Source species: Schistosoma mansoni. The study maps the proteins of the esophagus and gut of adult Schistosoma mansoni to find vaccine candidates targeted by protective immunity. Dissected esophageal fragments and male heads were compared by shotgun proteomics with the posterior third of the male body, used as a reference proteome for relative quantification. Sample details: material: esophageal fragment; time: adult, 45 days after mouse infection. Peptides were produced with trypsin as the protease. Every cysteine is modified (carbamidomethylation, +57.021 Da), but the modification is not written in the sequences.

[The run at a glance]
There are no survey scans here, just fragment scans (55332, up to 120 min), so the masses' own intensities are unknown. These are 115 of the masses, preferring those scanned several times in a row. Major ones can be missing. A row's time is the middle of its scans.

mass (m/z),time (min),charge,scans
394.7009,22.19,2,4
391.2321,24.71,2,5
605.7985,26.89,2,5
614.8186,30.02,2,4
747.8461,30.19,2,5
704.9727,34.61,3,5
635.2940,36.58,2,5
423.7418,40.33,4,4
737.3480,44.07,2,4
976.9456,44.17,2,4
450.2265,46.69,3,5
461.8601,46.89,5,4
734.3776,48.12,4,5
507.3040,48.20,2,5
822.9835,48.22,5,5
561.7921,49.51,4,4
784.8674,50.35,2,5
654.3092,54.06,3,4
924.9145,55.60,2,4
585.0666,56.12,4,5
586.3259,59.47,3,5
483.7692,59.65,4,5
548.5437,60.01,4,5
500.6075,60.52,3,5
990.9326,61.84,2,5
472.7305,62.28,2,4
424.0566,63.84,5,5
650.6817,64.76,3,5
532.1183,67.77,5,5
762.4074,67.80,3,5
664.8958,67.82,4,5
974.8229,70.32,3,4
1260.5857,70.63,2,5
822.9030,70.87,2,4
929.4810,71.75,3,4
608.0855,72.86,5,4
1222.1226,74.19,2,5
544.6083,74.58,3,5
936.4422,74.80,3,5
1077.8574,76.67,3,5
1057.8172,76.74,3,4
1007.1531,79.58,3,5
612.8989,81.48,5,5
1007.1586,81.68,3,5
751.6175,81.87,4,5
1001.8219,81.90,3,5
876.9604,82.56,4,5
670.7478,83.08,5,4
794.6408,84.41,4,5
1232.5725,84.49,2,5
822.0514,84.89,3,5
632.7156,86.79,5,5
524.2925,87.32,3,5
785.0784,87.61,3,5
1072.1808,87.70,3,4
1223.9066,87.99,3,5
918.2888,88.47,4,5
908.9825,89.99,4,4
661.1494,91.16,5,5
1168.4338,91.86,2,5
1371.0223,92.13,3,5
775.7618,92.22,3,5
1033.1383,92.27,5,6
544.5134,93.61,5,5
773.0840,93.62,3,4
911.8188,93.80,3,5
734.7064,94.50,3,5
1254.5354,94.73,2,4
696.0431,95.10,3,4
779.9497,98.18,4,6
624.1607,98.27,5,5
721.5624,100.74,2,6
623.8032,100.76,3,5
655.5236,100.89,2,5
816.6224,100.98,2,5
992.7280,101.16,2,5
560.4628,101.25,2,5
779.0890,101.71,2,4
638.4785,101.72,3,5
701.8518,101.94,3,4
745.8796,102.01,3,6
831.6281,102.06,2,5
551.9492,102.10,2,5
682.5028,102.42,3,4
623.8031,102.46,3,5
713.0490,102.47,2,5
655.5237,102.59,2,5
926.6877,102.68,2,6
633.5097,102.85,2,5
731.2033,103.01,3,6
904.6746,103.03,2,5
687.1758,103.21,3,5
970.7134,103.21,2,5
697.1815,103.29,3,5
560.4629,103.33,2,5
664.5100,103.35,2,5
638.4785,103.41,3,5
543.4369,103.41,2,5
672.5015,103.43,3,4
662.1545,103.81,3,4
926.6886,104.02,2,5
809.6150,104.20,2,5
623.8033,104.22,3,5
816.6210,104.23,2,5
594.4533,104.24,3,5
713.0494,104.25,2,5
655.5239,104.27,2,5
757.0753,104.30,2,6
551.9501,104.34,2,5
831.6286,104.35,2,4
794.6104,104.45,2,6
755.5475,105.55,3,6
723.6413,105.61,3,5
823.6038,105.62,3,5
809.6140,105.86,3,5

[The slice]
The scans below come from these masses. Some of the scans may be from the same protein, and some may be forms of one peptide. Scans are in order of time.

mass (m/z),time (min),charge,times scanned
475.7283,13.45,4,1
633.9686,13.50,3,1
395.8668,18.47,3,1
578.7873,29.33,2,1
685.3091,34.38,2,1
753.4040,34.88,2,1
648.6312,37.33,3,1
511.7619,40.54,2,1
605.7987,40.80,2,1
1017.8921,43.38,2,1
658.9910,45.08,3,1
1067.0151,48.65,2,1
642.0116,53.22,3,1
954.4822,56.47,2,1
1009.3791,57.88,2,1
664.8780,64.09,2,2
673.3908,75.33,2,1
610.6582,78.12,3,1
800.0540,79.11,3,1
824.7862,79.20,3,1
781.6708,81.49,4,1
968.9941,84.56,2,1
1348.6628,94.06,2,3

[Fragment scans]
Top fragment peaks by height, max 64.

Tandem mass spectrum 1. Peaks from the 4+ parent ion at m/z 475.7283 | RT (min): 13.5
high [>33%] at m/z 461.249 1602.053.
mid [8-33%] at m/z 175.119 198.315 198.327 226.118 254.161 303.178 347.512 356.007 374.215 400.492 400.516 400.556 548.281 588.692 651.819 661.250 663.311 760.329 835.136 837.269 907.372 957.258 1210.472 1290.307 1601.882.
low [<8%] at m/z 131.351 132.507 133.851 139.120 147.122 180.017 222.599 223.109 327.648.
Candidate: APRPQSNNKEDDSSAQR - highly likely, 90%
What each peak is:
175.119  y1
303.178  y2
374.215  y3
461.249  y4
548.281  y5
663.311  y6
760.329  y7-H2O
907.372  y8

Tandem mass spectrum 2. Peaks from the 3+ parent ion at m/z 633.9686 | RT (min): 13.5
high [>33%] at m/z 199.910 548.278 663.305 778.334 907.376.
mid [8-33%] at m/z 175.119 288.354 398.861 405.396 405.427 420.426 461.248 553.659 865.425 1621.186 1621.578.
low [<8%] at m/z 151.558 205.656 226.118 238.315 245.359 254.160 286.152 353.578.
Same neutral mass as scan 1, in a different charge state and at about the same time. The peaks in common include that scan's y1, y4, y5, y6 and y8.
Candidate: APRPQSNNKEDDSSAQR - highly likely, 90%
What each peak is:
175.119  y1
226.118  PQ internal
254.160  PR internal
286.152  y2-NH3
461.248  y4
548.278  y5
663.305  y6
778.334  y7
865.425  b8
907.376  y8

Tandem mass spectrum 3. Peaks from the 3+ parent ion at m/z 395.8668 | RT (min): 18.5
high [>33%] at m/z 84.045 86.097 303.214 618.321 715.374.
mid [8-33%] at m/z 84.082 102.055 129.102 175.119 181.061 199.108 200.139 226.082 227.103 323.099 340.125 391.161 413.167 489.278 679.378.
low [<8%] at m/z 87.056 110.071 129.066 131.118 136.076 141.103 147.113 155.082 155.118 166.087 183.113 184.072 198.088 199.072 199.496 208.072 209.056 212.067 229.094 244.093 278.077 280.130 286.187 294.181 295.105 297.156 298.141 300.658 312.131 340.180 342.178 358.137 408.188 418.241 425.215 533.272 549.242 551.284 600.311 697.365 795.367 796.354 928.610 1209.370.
Candidate: ENNIPEADKR - almost certain, 99%
What each peak is:
84.045  E-H2O immonium
84.082  K-NH3 immonium
86.097  L/I immonium
87.056  N immonium
102.055  a1
175.119  y1
199.108  PE-CO internal
226.082  b2-H2O
227.103  PE internal
229.094  NN internal
244.093  b2
280.130  PEA-H2O internal
286.187  y2-NH3
298.141  PEA internal
300.658  y5-H2O++
303.214  y2
340.125  b3-H2O
342.178  NNI internal
358.137  b3
413.167  PEAD internal
418.241  y3
489.278  y4
600.311  y5-H2O
618.321  y5
697.365  y6-H2O
715.374  y6

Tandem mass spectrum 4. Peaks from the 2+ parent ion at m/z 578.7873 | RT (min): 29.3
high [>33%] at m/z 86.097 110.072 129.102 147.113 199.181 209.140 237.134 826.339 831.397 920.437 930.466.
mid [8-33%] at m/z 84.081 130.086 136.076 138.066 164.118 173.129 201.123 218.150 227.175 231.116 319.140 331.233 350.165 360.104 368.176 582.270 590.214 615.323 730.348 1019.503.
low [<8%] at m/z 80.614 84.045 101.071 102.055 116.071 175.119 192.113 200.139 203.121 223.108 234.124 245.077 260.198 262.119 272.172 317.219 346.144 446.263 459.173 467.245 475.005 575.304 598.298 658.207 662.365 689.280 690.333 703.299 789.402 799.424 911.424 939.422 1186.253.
Candidate: HVMVDEDIAK - almost certain, 99%
What each peak is:
84.045  E-H2O immonium
84.081  K-NH3 immonium
86.097  L/I immonium
102.055  E immonium
110.072  H immonium
129.102  y1-H2O
130.086  y1-NH3
147.113  y1
200.139  y2-H2O
201.123  y2-NH3
203.121  VM-CO internal
209.140  a2
218.150  y2
231.116  VM internal
237.134  b2
245.077  DE internal
331.233  y3
346.144  MVD internal
350.165  b3-H2O
360.104  DED internal
368.176  b3
446.263  y4
459.173  VDED internal
467.245  b4
575.304  y5
582.270  b5
690.333  y6
789.402  y7
826.339  b7
911.424  a8
920.437  y8
939.422  b8
1019.503  y9

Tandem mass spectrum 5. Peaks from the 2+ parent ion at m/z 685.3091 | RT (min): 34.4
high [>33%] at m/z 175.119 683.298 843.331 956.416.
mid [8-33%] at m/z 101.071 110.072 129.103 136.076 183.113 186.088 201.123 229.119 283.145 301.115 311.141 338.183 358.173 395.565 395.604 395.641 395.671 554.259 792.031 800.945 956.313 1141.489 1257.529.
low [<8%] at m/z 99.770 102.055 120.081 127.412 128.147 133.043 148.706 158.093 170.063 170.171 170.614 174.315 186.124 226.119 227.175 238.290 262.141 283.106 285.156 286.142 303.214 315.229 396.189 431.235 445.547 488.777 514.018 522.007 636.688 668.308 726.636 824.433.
Candidate: LDGQLCESEYR - almost certain, 99%
What each peak is:
101.071  Q immonium
102.055  E immonium
133.043  C(cam) immonium
136.076  Y immonium
158.093  y1-NH3
175.119  y1
186.088  GQ internal
201.123  a2
229.119  b2
286.142  b3
301.115  DGQ internal
338.183  y2
396.189  b4-H2O
554.259  y4
683.298  y5
843.331  y6
956.416  y7
1141.489  y9

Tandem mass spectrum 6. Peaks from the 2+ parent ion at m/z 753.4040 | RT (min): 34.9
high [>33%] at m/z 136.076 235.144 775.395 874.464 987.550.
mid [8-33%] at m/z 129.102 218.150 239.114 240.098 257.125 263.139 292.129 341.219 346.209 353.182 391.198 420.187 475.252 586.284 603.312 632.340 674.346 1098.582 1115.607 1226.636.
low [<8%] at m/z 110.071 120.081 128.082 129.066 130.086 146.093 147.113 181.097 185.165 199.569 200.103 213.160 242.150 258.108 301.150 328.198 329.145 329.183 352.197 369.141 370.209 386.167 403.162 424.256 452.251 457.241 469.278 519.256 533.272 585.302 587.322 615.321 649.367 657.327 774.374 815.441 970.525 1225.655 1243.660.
Candidate: VYQQLVTAQEQAK - almost certain, 99%
What each peak is:
129.102  y1-H2O
130.086  y1-NH3
136.076  Y immonium
147.113  y1
185.165  LV-CO internal
200.103  AQ internal
213.160  LV internal
218.150  y2
235.144  a2
240.098  QE-H2O internal
242.150  QL internal
257.125  QQ internal
258.108  QE internal
263.139  b2
292.129  YQ internal
301.150  TAQ internal
328.198  y3-H2O
329.145  AQE internal
329.183  y3-NH3
341.219  QLV internal
346.209  y3
370.209  QQL internal
386.167  QEQ internal
391.198  b3
420.187  YQQ internal
457.241  y4-H2O
469.278  QQLV internal
475.252  y4
519.256  b4
533.272  YQQL internal
585.302  y5-H2O
586.284  y5-NH3
603.312  y5
632.340  b5
657.327  y6-NH3
674.346  y6
775.395  y7
874.464  y8
970.525  y9-NH3
987.550  y9
1098.582  y10-NH3
1115.607  y10
1225.655  y11-H2O
1226.636  y11-NH3
1243.660  y11

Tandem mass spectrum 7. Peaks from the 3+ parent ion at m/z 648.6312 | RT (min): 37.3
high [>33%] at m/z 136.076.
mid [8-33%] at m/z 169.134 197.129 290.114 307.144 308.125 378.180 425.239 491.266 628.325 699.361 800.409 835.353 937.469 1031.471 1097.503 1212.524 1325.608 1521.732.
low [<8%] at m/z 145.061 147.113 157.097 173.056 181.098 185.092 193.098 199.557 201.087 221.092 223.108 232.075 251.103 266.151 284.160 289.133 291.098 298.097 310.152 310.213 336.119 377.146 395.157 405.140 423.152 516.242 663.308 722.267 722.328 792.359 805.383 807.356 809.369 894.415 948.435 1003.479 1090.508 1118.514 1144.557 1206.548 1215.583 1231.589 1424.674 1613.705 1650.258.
Candidate: not identified

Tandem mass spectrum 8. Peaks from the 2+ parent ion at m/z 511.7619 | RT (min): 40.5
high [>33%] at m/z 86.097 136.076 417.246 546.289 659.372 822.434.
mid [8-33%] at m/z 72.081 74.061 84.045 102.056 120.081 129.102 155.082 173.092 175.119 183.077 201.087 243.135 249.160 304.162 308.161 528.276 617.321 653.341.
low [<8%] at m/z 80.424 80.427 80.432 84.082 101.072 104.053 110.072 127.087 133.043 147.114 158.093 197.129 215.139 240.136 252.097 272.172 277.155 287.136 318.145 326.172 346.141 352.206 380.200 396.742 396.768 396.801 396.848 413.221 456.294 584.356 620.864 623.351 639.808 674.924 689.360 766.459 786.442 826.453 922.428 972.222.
Candidate: EAYLEIER - almost certain, 99%
What each peak is:
84.045  E-H2O immonium
86.097  L/I immonium
102.056  a1
136.076  Y immonium
158.093  y1-NH3
173.092  a2
175.119  y1
183.077  b2-H2O
201.087  b2
215.139  LE-CO internal
243.135  LE internal
249.160  YL-CO internal
277.155  YL internal
287.136  y2-NH3
304.162  y2
346.141  b3-H2O
417.246  y3
528.276  y4-H2O
546.289  y4
659.372  y5
822.434  y6

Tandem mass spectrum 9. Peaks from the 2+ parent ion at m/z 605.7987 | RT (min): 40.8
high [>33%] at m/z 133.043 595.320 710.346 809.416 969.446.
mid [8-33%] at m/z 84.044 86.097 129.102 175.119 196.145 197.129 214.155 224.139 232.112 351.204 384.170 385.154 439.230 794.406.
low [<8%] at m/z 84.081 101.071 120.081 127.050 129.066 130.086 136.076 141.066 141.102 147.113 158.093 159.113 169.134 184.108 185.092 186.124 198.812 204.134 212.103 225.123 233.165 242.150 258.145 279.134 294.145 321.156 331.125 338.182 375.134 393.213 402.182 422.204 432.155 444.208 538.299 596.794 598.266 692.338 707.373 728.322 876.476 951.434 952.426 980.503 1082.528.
Candidate: QLCVDGVTYR - almost certain, 99%
What each peak is:
84.044  Q-NH3 immonium
86.097  L/I immonium
101.071  a1
133.043  C(cam) immonium
136.076  Y immonium
158.093  y1-NH3
175.119  y1
214.155  a2
224.139  b2-H2O
225.123  b2-NH3
242.150  b2
258.145  GVT internal
321.156  y2-NH3
338.182  y2
375.134  CVD internal
384.170  b3-H2O
385.154  b3-NH3
402.182  b3
422.204  y3-NH3
432.155  CVDG internal
439.230  y3
538.299  y4
595.320  y5
596.794  parent-H2O++
598.266  b5-H2O
692.338  y6-H2O
710.346  y6
809.416  y7
951.434  y8-H2O
952.426  y8-NH3
969.446  y8
1082.528  y9

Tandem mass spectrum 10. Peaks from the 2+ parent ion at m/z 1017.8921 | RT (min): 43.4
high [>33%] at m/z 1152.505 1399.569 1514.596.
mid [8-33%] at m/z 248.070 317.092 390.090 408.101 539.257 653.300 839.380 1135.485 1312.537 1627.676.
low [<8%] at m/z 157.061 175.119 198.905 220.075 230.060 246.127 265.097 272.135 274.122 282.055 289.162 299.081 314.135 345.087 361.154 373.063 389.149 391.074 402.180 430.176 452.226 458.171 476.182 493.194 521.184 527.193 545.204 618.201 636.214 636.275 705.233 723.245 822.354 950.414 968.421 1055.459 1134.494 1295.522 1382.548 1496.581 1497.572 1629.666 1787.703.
Candidate: CSCLDSCPSEWNSYNR - almost certain, 99%
What each peak is:
175.119  y1
220.075  a2
230.060  b2-H2O
246.127  CL-CO internal
248.070  b2
272.135  y2-NH3
274.122  CL internal
289.162  y2
314.135  PSE internal
361.154  SCL internal
389.149  CLD internal
390.090  b3-H2O
408.101  b3
452.226  y3
476.182  SCLD internal
521.184  b4
539.257  y4
618.201  b5-H2O
636.214  b5
636.275  y5-NH3
653.300  y5
705.233  b6-H2O
723.245  b6
822.354  y6-NH3
839.380  y6
950.414  y7-H2O
968.421  y7
1055.459  y8
1134.494  y9-H2O
1135.485  y9-NH3
1152.505  y9
1295.522  y10-NH3
1312.537  y10
1382.548  y11-NH3
1399.569  y11
1496.581  y12-H2O
1497.572  y12-NH3
1514.596  y12
1627.676  y13
1787.703  y14

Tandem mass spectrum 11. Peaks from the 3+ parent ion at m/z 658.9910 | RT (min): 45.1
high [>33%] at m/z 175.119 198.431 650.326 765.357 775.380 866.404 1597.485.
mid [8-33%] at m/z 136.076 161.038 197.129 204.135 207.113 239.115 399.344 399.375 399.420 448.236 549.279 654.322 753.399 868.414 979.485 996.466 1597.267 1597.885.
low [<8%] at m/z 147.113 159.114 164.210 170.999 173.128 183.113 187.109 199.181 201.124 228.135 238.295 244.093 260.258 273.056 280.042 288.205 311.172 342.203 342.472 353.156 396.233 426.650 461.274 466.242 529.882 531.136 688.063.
Candidate: THNLTSVDQLTDTTCLR - almost certain, 99%
What each peak is:
159.114  SV-CO internal
175.119  y1
187.109  SV internal
228.135  NL internal
239.115  b2
244.093  DQ internal
288.205  y2
353.156  b3
448.236  y3
466.242  b4
549.279  y4
650.326  y5
654.322  b6
753.399  b7
765.357  y6
866.404  y7
868.414  b8
979.485  y8
996.466  b9

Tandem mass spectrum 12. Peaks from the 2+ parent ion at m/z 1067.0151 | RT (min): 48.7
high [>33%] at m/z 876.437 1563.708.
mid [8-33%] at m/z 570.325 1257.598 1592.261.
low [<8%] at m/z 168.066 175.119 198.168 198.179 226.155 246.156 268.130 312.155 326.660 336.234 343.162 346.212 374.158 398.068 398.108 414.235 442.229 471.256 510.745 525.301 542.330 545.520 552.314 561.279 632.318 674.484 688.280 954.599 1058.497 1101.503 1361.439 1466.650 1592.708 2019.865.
Candidate: KPSTGVPTGTSEDPFAWEAR - almost certain, 99%
What each peak is:
175.119  y1
226.155  b2
246.156  y2
343.162  PSTG internal
414.235  b4
442.229  PSTGV internal
471.256  b5
542.330  a6
552.314  b6-H2O
561.279  y4
570.325  b6
632.318  y5
876.437  y7
1058.497  parent-NH3++
1257.598  b13
1466.650  y13
1563.708  y14

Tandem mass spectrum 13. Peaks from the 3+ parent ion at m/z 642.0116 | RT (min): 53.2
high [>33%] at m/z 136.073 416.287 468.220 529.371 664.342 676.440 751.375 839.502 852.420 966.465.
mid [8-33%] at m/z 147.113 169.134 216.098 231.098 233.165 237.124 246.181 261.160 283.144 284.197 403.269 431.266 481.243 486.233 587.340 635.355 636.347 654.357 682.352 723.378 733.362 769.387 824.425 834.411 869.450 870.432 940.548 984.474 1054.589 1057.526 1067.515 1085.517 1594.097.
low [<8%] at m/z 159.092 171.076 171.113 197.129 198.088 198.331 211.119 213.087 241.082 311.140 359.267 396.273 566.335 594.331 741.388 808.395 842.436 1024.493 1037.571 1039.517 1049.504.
Candidate: EEARPVSTNTYFLGIVK - almost certain, 99%
What each peak is:
147.113  y1
169.134  PV-CO internal
171.113  LG internal
197.129  PV internal
198.088  TN-H2O internal
216.098  TN internal
231.098  a2
233.165  FL-CO internal
241.082  b2-H2O
246.181  y2
261.160  FL internal
283.144  YF-CO internal
284.197  LGI internal
311.140  YF internal
359.267  y3
416.287  y4
431.266  FLGI internal
468.220  b4-H2O
481.243  YFLG internal
486.233  b4
529.371  y5
654.357  a6
664.342  b6-H2O
676.440  y6
682.352  b6
741.388  a7
751.375  b7-H2O
769.387  b7
839.502  y7
842.436  a8
852.420  b8-H2O
870.432  b8
940.548  y8
966.465  b9-H2O
984.474  b9
1037.571  y9-NH3
1054.589  y9
1057.526  a10
1067.515  b10-H2O
1085.517  b10

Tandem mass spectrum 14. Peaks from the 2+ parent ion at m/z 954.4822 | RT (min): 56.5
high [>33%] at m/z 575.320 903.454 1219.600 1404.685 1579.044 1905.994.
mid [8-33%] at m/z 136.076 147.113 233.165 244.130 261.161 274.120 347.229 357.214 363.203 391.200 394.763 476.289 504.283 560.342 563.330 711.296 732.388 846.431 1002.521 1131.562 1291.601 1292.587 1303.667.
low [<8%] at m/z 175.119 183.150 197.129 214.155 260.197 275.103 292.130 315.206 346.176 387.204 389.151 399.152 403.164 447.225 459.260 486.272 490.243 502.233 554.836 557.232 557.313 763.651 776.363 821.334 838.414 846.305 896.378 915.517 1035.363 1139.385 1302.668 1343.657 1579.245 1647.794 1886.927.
Candidate: IFSGVICEVGNGDNVSIK - almost certain, 99%
What each peak is:
147.113  y1
233.165  a2
244.130  SGV internal
260.197  y2
261.161  b2
274.120  FSG-H2O internal
292.130  FSG internal
347.229  y3
357.214  SGVI internal
387.204  b4-H2O
389.151  CEV internal
391.200  FSGV internal
403.164  ICE internal
476.289  a5
486.272  b5-H2O
502.233  VICE internal
504.283  b5
560.342  y5
732.388  y7
846.431  y8
903.454  y9
1002.521  y10
1131.562  y11
1291.601  y12
1404.685  y13
1647.794  y16

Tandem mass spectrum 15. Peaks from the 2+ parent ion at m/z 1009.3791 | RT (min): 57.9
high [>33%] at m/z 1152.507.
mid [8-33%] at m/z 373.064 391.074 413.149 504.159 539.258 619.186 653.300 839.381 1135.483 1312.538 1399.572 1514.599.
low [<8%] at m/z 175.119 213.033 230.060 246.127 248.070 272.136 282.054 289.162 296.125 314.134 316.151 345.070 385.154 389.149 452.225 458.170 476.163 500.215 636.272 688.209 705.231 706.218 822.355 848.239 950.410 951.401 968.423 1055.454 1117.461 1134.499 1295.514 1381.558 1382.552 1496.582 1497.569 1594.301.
Candidate: no confident match

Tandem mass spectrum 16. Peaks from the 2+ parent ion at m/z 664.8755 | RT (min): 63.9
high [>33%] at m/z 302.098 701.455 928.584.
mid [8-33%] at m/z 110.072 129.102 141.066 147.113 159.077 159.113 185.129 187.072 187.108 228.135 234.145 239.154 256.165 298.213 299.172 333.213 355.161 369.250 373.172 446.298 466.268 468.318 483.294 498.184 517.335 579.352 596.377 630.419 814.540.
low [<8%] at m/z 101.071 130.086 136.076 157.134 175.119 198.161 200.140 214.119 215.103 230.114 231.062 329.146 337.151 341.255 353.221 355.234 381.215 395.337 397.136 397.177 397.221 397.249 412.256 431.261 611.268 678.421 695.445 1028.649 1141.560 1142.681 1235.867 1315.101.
Candidate: ADDVNLALALVSK - almost certain, 99%
What each peak is:
129.102  y1-H2O
130.086  y1-NH3
147.113  y1
157.134  LA-CO internal
159.077  a2
159.113  VS-CO internal
185.129  LA internal
187.072  b2
187.108  VS internal
200.140  NL-CO internal
214.119  VN internal
215.103  DV internal
228.135  NL internal
231.062  DD internal
234.145  y2
256.165  ALA internal
298.213  LAL internal
299.172  NLA internal
302.098  b3
329.146  DVN internal
333.213  y3
369.250  LALA internal
412.256  NLAL internal
446.298  y4
498.184  b5-NH3
517.335  y5
611.268  b6-NH3
630.419  y6
701.455  y7
814.540  y8
928.584  y9
1142.681  y11

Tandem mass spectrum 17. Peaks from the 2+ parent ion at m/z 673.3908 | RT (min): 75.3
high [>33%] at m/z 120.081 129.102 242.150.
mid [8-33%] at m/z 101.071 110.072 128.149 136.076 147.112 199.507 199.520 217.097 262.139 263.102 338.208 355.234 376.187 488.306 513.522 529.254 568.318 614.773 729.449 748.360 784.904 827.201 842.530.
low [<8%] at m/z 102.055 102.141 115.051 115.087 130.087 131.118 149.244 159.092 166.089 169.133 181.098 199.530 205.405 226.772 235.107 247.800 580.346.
Candidate: FDIQLIQLLDK - almost certain, 99%
What each peak is:
101.071  Q immonium
120.081  F immonium
129.102  y1-H2O
130.087  y1-NH3
147.112  y1
235.107  a2
242.150  IQ internal
262.139  y2
263.102  b2
355.234  IQL internal
376.187  b3
488.306  y4
729.449  y6
842.530  y7

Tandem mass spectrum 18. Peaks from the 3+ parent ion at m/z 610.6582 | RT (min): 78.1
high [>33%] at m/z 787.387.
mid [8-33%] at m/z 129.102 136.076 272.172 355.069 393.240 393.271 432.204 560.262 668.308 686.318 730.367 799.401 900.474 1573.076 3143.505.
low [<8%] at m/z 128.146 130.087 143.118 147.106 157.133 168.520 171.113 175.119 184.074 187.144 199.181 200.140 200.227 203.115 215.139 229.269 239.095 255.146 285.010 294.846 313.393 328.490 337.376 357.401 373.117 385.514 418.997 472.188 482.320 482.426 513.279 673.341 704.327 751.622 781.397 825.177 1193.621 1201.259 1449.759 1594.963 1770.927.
Candidate: ETCVITLLLGGIQCPR - almost certain, 99%
What each peak is:
143.118  LG-CO internal
171.113  LG internal
175.119  y1
187.144  IT-CO internal
215.139  IT internal
255.146  y2-NH3
272.172  y2
373.117  b3-H2O
432.204  y3
472.188  b4-H2O
560.262  y4
673.341  y5
686.318  b6-H2O
704.327  b6
730.367  y6
787.387  y7
799.401  b7-H2O
900.474  y8

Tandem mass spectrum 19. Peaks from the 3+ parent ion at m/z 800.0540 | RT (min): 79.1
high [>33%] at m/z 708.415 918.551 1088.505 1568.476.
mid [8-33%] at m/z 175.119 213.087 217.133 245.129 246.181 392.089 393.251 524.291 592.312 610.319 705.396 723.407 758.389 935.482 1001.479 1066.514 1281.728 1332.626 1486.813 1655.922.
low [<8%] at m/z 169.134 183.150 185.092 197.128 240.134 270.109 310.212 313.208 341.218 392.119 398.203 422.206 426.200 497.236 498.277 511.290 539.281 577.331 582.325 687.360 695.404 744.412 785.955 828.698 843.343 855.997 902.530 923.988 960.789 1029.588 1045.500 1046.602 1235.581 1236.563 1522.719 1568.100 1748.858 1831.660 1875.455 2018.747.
Candidate: IGPDGVALPDMPFSNEAYMFVK - almost certain, 99%
What each peak is:
197.128  y3++
246.181  y2
270.109  GPD internal
341.218  GVAL internal
393.251  y3
422.206  b5-H2O
511.290  a6
524.291  y4
539.281  b6
582.325  a7
592.312  b7-H2O
610.319  b7
687.360  y5
695.404  a8
705.396  b8-H2O
723.407  b8
758.389  y6
935.482  b10
1001.479  y8
1066.514  b11
1088.505  y9
1235.581  y10
1332.626  y11
Likely co-fragmented peptide: RRPWPLIFGTGFGLGM[Oxidation]GISNCNNDFKQPLPLVSHR (5+, m/z 800.41): y1 175.119, b2 313.208, y4 498.277, y6 708.415, y8 918.551, b11 1281.728, b15 1655.922

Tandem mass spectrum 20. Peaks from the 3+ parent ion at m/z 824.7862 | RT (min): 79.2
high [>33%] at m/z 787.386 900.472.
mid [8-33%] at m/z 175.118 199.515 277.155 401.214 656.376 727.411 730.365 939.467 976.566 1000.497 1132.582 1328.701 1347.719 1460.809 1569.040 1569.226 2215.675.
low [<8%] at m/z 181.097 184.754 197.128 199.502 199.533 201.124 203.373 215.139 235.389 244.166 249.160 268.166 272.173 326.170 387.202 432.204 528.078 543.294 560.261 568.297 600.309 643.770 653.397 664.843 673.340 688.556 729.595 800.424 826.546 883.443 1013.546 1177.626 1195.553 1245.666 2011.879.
Relative to scan 18, this peptide measures about 642.38 Da heavier. The peaks in common include that scan's y1, y2, y3, y4, y5, y6, y7 and y8.
Candidate: IYIPRETCVITLLLGGIQCPR - almost certain, 99%
What each peak is:
175.118  y1
197.128  IT-H2O internal
215.139  IT internal
249.160  a2
272.173  y2
277.155  b2
387.202  RET internal
432.204  y3
560.261  y4
673.340  y5
730.365  y6
787.386  y7
883.443  y8-NH3
900.472  y8
1013.546  y9
1132.582  b9
1245.666  b10
1328.701  b11-H2O

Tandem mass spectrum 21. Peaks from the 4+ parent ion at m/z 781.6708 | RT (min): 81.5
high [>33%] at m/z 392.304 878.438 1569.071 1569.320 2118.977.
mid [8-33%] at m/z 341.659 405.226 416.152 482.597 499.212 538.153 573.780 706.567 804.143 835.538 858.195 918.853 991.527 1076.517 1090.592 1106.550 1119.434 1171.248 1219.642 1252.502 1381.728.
Candidate: EEARPVSTNTYFLGIVKQVLSGDTIMVR - about even, 60%
What each peak is:
405.226  y3
878.438  y8
991.527  y9
1090.592  y10

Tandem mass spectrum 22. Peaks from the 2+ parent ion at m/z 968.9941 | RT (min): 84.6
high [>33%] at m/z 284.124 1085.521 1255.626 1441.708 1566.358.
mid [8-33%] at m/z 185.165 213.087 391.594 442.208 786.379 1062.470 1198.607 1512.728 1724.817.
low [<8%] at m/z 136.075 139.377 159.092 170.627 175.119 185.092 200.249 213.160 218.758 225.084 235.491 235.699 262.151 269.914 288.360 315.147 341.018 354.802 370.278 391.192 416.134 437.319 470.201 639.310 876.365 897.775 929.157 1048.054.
Candidate: IVPDAWGLDALFFTESR - almost certain, 99%
What each peak is:
159.092  W immonium
175.119  y1
185.092  PD-CO internal
185.165  a2
213.087  PD internal
213.160  b2
262.151  y2
284.124  PDA internal
315.147  AWG internal
391.192  y3
470.201  PDAW internal
639.310  y5
786.379  y6
1085.521  y9
1198.607  y10
1255.626  y11
1441.708  y12
1512.728  y13
1724.817  y15

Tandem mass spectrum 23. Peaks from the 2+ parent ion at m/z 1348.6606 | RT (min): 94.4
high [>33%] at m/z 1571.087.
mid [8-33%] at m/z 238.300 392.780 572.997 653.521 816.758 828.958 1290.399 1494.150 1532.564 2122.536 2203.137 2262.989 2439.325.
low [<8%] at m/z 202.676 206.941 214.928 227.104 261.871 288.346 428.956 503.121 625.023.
Candidate: unknown

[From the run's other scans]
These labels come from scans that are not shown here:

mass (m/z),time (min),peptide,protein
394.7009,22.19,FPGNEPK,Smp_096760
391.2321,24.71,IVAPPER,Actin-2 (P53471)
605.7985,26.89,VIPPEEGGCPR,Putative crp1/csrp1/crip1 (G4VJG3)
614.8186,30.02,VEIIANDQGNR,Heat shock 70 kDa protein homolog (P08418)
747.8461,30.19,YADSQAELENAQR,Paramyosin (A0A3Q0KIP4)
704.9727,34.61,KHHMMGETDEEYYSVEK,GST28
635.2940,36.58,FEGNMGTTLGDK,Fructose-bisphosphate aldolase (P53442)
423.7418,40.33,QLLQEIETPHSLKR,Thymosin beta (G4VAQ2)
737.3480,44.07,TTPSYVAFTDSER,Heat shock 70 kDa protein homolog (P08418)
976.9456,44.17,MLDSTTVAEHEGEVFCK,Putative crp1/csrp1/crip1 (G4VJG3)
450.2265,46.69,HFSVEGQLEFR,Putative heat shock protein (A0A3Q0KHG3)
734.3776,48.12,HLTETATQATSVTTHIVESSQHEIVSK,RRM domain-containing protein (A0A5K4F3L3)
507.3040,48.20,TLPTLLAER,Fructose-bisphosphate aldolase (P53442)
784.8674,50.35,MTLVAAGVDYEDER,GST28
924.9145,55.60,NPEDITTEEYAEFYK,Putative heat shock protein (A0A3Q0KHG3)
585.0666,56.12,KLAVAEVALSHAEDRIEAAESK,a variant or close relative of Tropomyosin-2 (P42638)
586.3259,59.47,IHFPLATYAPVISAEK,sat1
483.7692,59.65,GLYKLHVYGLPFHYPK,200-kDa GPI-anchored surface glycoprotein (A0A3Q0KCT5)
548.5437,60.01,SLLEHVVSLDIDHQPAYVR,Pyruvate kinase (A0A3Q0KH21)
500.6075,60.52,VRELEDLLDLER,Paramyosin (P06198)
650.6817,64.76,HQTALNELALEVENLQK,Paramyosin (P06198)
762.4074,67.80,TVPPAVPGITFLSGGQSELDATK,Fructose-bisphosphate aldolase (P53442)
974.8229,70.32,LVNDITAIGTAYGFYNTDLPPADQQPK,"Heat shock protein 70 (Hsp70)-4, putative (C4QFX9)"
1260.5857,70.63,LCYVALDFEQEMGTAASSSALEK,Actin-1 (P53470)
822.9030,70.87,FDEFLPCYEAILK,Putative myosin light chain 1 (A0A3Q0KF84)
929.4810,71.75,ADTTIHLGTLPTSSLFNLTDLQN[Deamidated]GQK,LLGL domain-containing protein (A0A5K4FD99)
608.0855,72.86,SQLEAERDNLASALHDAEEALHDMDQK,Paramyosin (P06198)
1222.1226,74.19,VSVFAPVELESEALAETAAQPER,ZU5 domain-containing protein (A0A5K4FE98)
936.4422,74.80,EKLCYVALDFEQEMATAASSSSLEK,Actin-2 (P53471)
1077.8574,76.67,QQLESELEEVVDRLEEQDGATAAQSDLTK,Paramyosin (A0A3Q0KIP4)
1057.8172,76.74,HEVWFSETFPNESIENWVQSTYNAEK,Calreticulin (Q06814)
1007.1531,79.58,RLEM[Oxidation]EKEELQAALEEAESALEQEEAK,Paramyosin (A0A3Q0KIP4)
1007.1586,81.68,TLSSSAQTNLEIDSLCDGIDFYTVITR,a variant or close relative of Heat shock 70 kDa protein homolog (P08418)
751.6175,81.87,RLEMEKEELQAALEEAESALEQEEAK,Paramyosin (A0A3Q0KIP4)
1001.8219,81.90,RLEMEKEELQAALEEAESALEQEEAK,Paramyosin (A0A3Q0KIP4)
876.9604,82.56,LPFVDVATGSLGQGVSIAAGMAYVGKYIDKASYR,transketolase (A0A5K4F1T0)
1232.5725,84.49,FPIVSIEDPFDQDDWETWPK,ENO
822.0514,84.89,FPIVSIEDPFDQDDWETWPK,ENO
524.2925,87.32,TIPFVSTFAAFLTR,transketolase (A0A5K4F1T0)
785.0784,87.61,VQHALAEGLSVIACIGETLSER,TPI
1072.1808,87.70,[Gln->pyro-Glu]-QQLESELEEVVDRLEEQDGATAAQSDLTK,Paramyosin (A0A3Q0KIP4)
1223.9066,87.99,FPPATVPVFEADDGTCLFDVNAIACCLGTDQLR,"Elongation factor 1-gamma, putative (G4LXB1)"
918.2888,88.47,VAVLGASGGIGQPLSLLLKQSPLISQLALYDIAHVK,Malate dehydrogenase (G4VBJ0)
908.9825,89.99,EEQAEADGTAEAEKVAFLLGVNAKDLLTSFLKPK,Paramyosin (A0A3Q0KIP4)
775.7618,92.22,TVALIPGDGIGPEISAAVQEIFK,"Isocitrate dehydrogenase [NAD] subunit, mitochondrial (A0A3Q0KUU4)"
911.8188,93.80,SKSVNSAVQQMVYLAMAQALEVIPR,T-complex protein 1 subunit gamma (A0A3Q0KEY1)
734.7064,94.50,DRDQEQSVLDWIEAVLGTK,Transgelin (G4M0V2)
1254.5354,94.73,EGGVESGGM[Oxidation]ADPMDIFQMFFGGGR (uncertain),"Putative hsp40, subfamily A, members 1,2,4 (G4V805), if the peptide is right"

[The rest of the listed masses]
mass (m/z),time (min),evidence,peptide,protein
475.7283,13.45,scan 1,APRPQSNNKEDDSSAQR,Staphylococcal nuclease domain-containing protein (A0A5K4F452)
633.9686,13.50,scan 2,APRPQSNNKEDDSSAQR,Staphylococcal nuclease domain-containing protein (A0A5K4F452)
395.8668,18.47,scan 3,ENNIPEADKR,"NADH dehydrogenase [ubiquinone] 1 beta subcomplex subunit 11, mitochondrial (G4LZR0)"
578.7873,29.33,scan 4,HVMVDEDIAK,Protein kinase (A0A3Q0KIA3)
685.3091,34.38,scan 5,LDGQLCESEYR,Putative cytoplasmic polyadenylation element binding protein (Cpeb) (A0A5K4F2Z4)
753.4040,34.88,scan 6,VYQQLVTAQEQAK,Staphylococcal nuclease domain-containing protein (A0A5K4F452)
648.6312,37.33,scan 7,not assigned,-
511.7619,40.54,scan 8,EAYLEIER,"NADH dehydrogenase [ubiquinone] 1 beta subcomplex subunit 11, mitochondrial (G4LZR0)"
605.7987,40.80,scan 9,QLCVDGVTYR,SPARC_Ca_bdg domain-containing protein (A0A3Q0KSU7)
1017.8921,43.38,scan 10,CSCLDSCPSEWNSYNR,SPARC_Ca_bdg domain-containing protein (A0A3Q0KSU7)
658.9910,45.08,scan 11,THNLTSVDQLTDTTCLR,Putative cytoplasmic polyadenylation element binding protein (Cpeb) (A0A5K4F2Z4)
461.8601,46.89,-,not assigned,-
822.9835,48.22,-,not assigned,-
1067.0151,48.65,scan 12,KPSTGVPTGTSEDPFAWEAR,Staphylococcal nuclease domain-containing protein (A0A5K4F452)
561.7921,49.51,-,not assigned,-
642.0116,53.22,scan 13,EEARPVSTNTYFLGIVK,Staphylococcal nuclease domain-containing protein (A0A5K4F452)
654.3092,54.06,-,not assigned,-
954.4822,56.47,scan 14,IFSGVICEVGNGDNVSIK,Staphylococcal nuclease domain-containing protein (A0A5K4F452)
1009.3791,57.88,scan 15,not assigned,-
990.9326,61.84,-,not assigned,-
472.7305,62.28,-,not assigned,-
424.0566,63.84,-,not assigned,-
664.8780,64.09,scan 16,ADDVNLALALVSK,Staphylococcal nuclease domain-containing protein (A0A5K4F452)
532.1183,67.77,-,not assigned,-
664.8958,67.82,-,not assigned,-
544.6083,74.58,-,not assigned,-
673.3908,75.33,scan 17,FDIQLIQLLDK,Protein kinase (A0A3Q0KIA3)
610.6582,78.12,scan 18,ETCVITLLLGGIQCPR,Staphylococcal nuclease domain-containing protein (A0A5K4F452)
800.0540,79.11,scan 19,IGPDGVALPDMPFSNEAYMFVK,Staphylococcal nuclease domain-containing protein (A0A5K4F452)
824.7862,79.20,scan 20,IYIPRETCVITLLLGGIQCPR,Staphylococcal nuclease domain-containing protein (A0A5K4F452)
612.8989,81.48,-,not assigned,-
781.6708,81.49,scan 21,EEARPVSTNTYFLGIVKQVLSGDTIMVR (uncertain),"Staphylococcal nuclease domain-containing protein (A0A5K4F452), if the peptide is right"
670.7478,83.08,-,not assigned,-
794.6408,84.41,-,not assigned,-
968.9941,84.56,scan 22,IVPDAWGLDALFFTESR,Staphylococcal nuclease domain-containing protein (A0A5K4F452)
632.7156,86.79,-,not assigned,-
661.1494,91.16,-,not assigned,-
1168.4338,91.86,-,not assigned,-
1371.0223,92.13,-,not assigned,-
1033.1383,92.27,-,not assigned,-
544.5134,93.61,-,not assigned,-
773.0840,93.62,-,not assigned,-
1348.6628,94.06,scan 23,not assigned,-
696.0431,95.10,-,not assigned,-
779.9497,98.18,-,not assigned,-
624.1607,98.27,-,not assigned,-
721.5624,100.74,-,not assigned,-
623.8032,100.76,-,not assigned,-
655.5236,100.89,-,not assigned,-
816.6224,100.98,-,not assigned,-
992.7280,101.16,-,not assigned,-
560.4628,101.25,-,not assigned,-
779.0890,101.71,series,"likely an ethoxylated polymer, in a series 44.026 Da apart in neutral mass",-
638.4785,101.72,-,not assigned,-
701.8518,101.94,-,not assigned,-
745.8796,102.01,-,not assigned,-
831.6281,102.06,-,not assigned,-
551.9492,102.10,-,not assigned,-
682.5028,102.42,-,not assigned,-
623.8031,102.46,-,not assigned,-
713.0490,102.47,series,"likely an ethoxylated polymer, in a series 44.026 Da apart in neutral mass",-
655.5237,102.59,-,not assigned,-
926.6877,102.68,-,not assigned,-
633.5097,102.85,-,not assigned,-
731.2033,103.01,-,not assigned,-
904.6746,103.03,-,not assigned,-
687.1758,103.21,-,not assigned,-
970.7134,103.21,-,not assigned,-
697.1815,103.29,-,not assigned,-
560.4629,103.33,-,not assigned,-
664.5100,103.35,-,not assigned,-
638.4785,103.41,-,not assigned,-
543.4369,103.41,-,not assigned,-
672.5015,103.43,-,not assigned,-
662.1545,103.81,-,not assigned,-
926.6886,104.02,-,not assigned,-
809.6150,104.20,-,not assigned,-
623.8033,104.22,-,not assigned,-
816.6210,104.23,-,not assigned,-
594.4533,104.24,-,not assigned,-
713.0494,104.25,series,"likely an ethoxylated polymer, in a series 44.026 Da apart in neutral mass",-
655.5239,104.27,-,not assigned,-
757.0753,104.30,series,"likely an ethoxylated polymer, in a series 44.026 Da apart in neutral mass",-
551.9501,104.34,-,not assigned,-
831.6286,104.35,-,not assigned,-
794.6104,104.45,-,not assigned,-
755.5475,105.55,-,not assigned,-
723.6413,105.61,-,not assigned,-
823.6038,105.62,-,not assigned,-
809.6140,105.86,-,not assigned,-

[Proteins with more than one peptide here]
- Scans 1, 2, 6, 12, 13, 14, 16, 18, 19, 20 and 22: 10 peptides of Staphylococcal nuclease domain-containing protein (A0A5K4F452). These scans cover residues 9-25, 62-81, 146-158, 245-261, 358-375, 390-406, 458-470, 555-575 and 579-600 of its 1025 residues. Scan 21 may belong here too.
- Scans 3 and 8: 2 peptides of NADH dehydrogenase [ubiquinone] 1 beta subcomplex subunit 11, mitochondrial (G4LZR0). These scans cover residues 51-60 and 124-131 of its 166 residues.
- Scans 4 and 17: 2 peptides of Protein kinase (A0A3Q0KIA3). These scans cover residues 331-340 and 474-484 of its 491 residues.
- Scans 5 and 11: 2 peptides of Putative cytoplasmic polyadenylation element binding protein (Cpeb) (A0A5K4F2Z4). These scans cover residues 168-178 and 184-200 of its 971 residues.
- Scans 9 and 10: 2 peptides of SPARC_Ca_bdg domain-containing protein (A0A3Q0KSU7). These scans cover residues 50-75 of its 260 residues.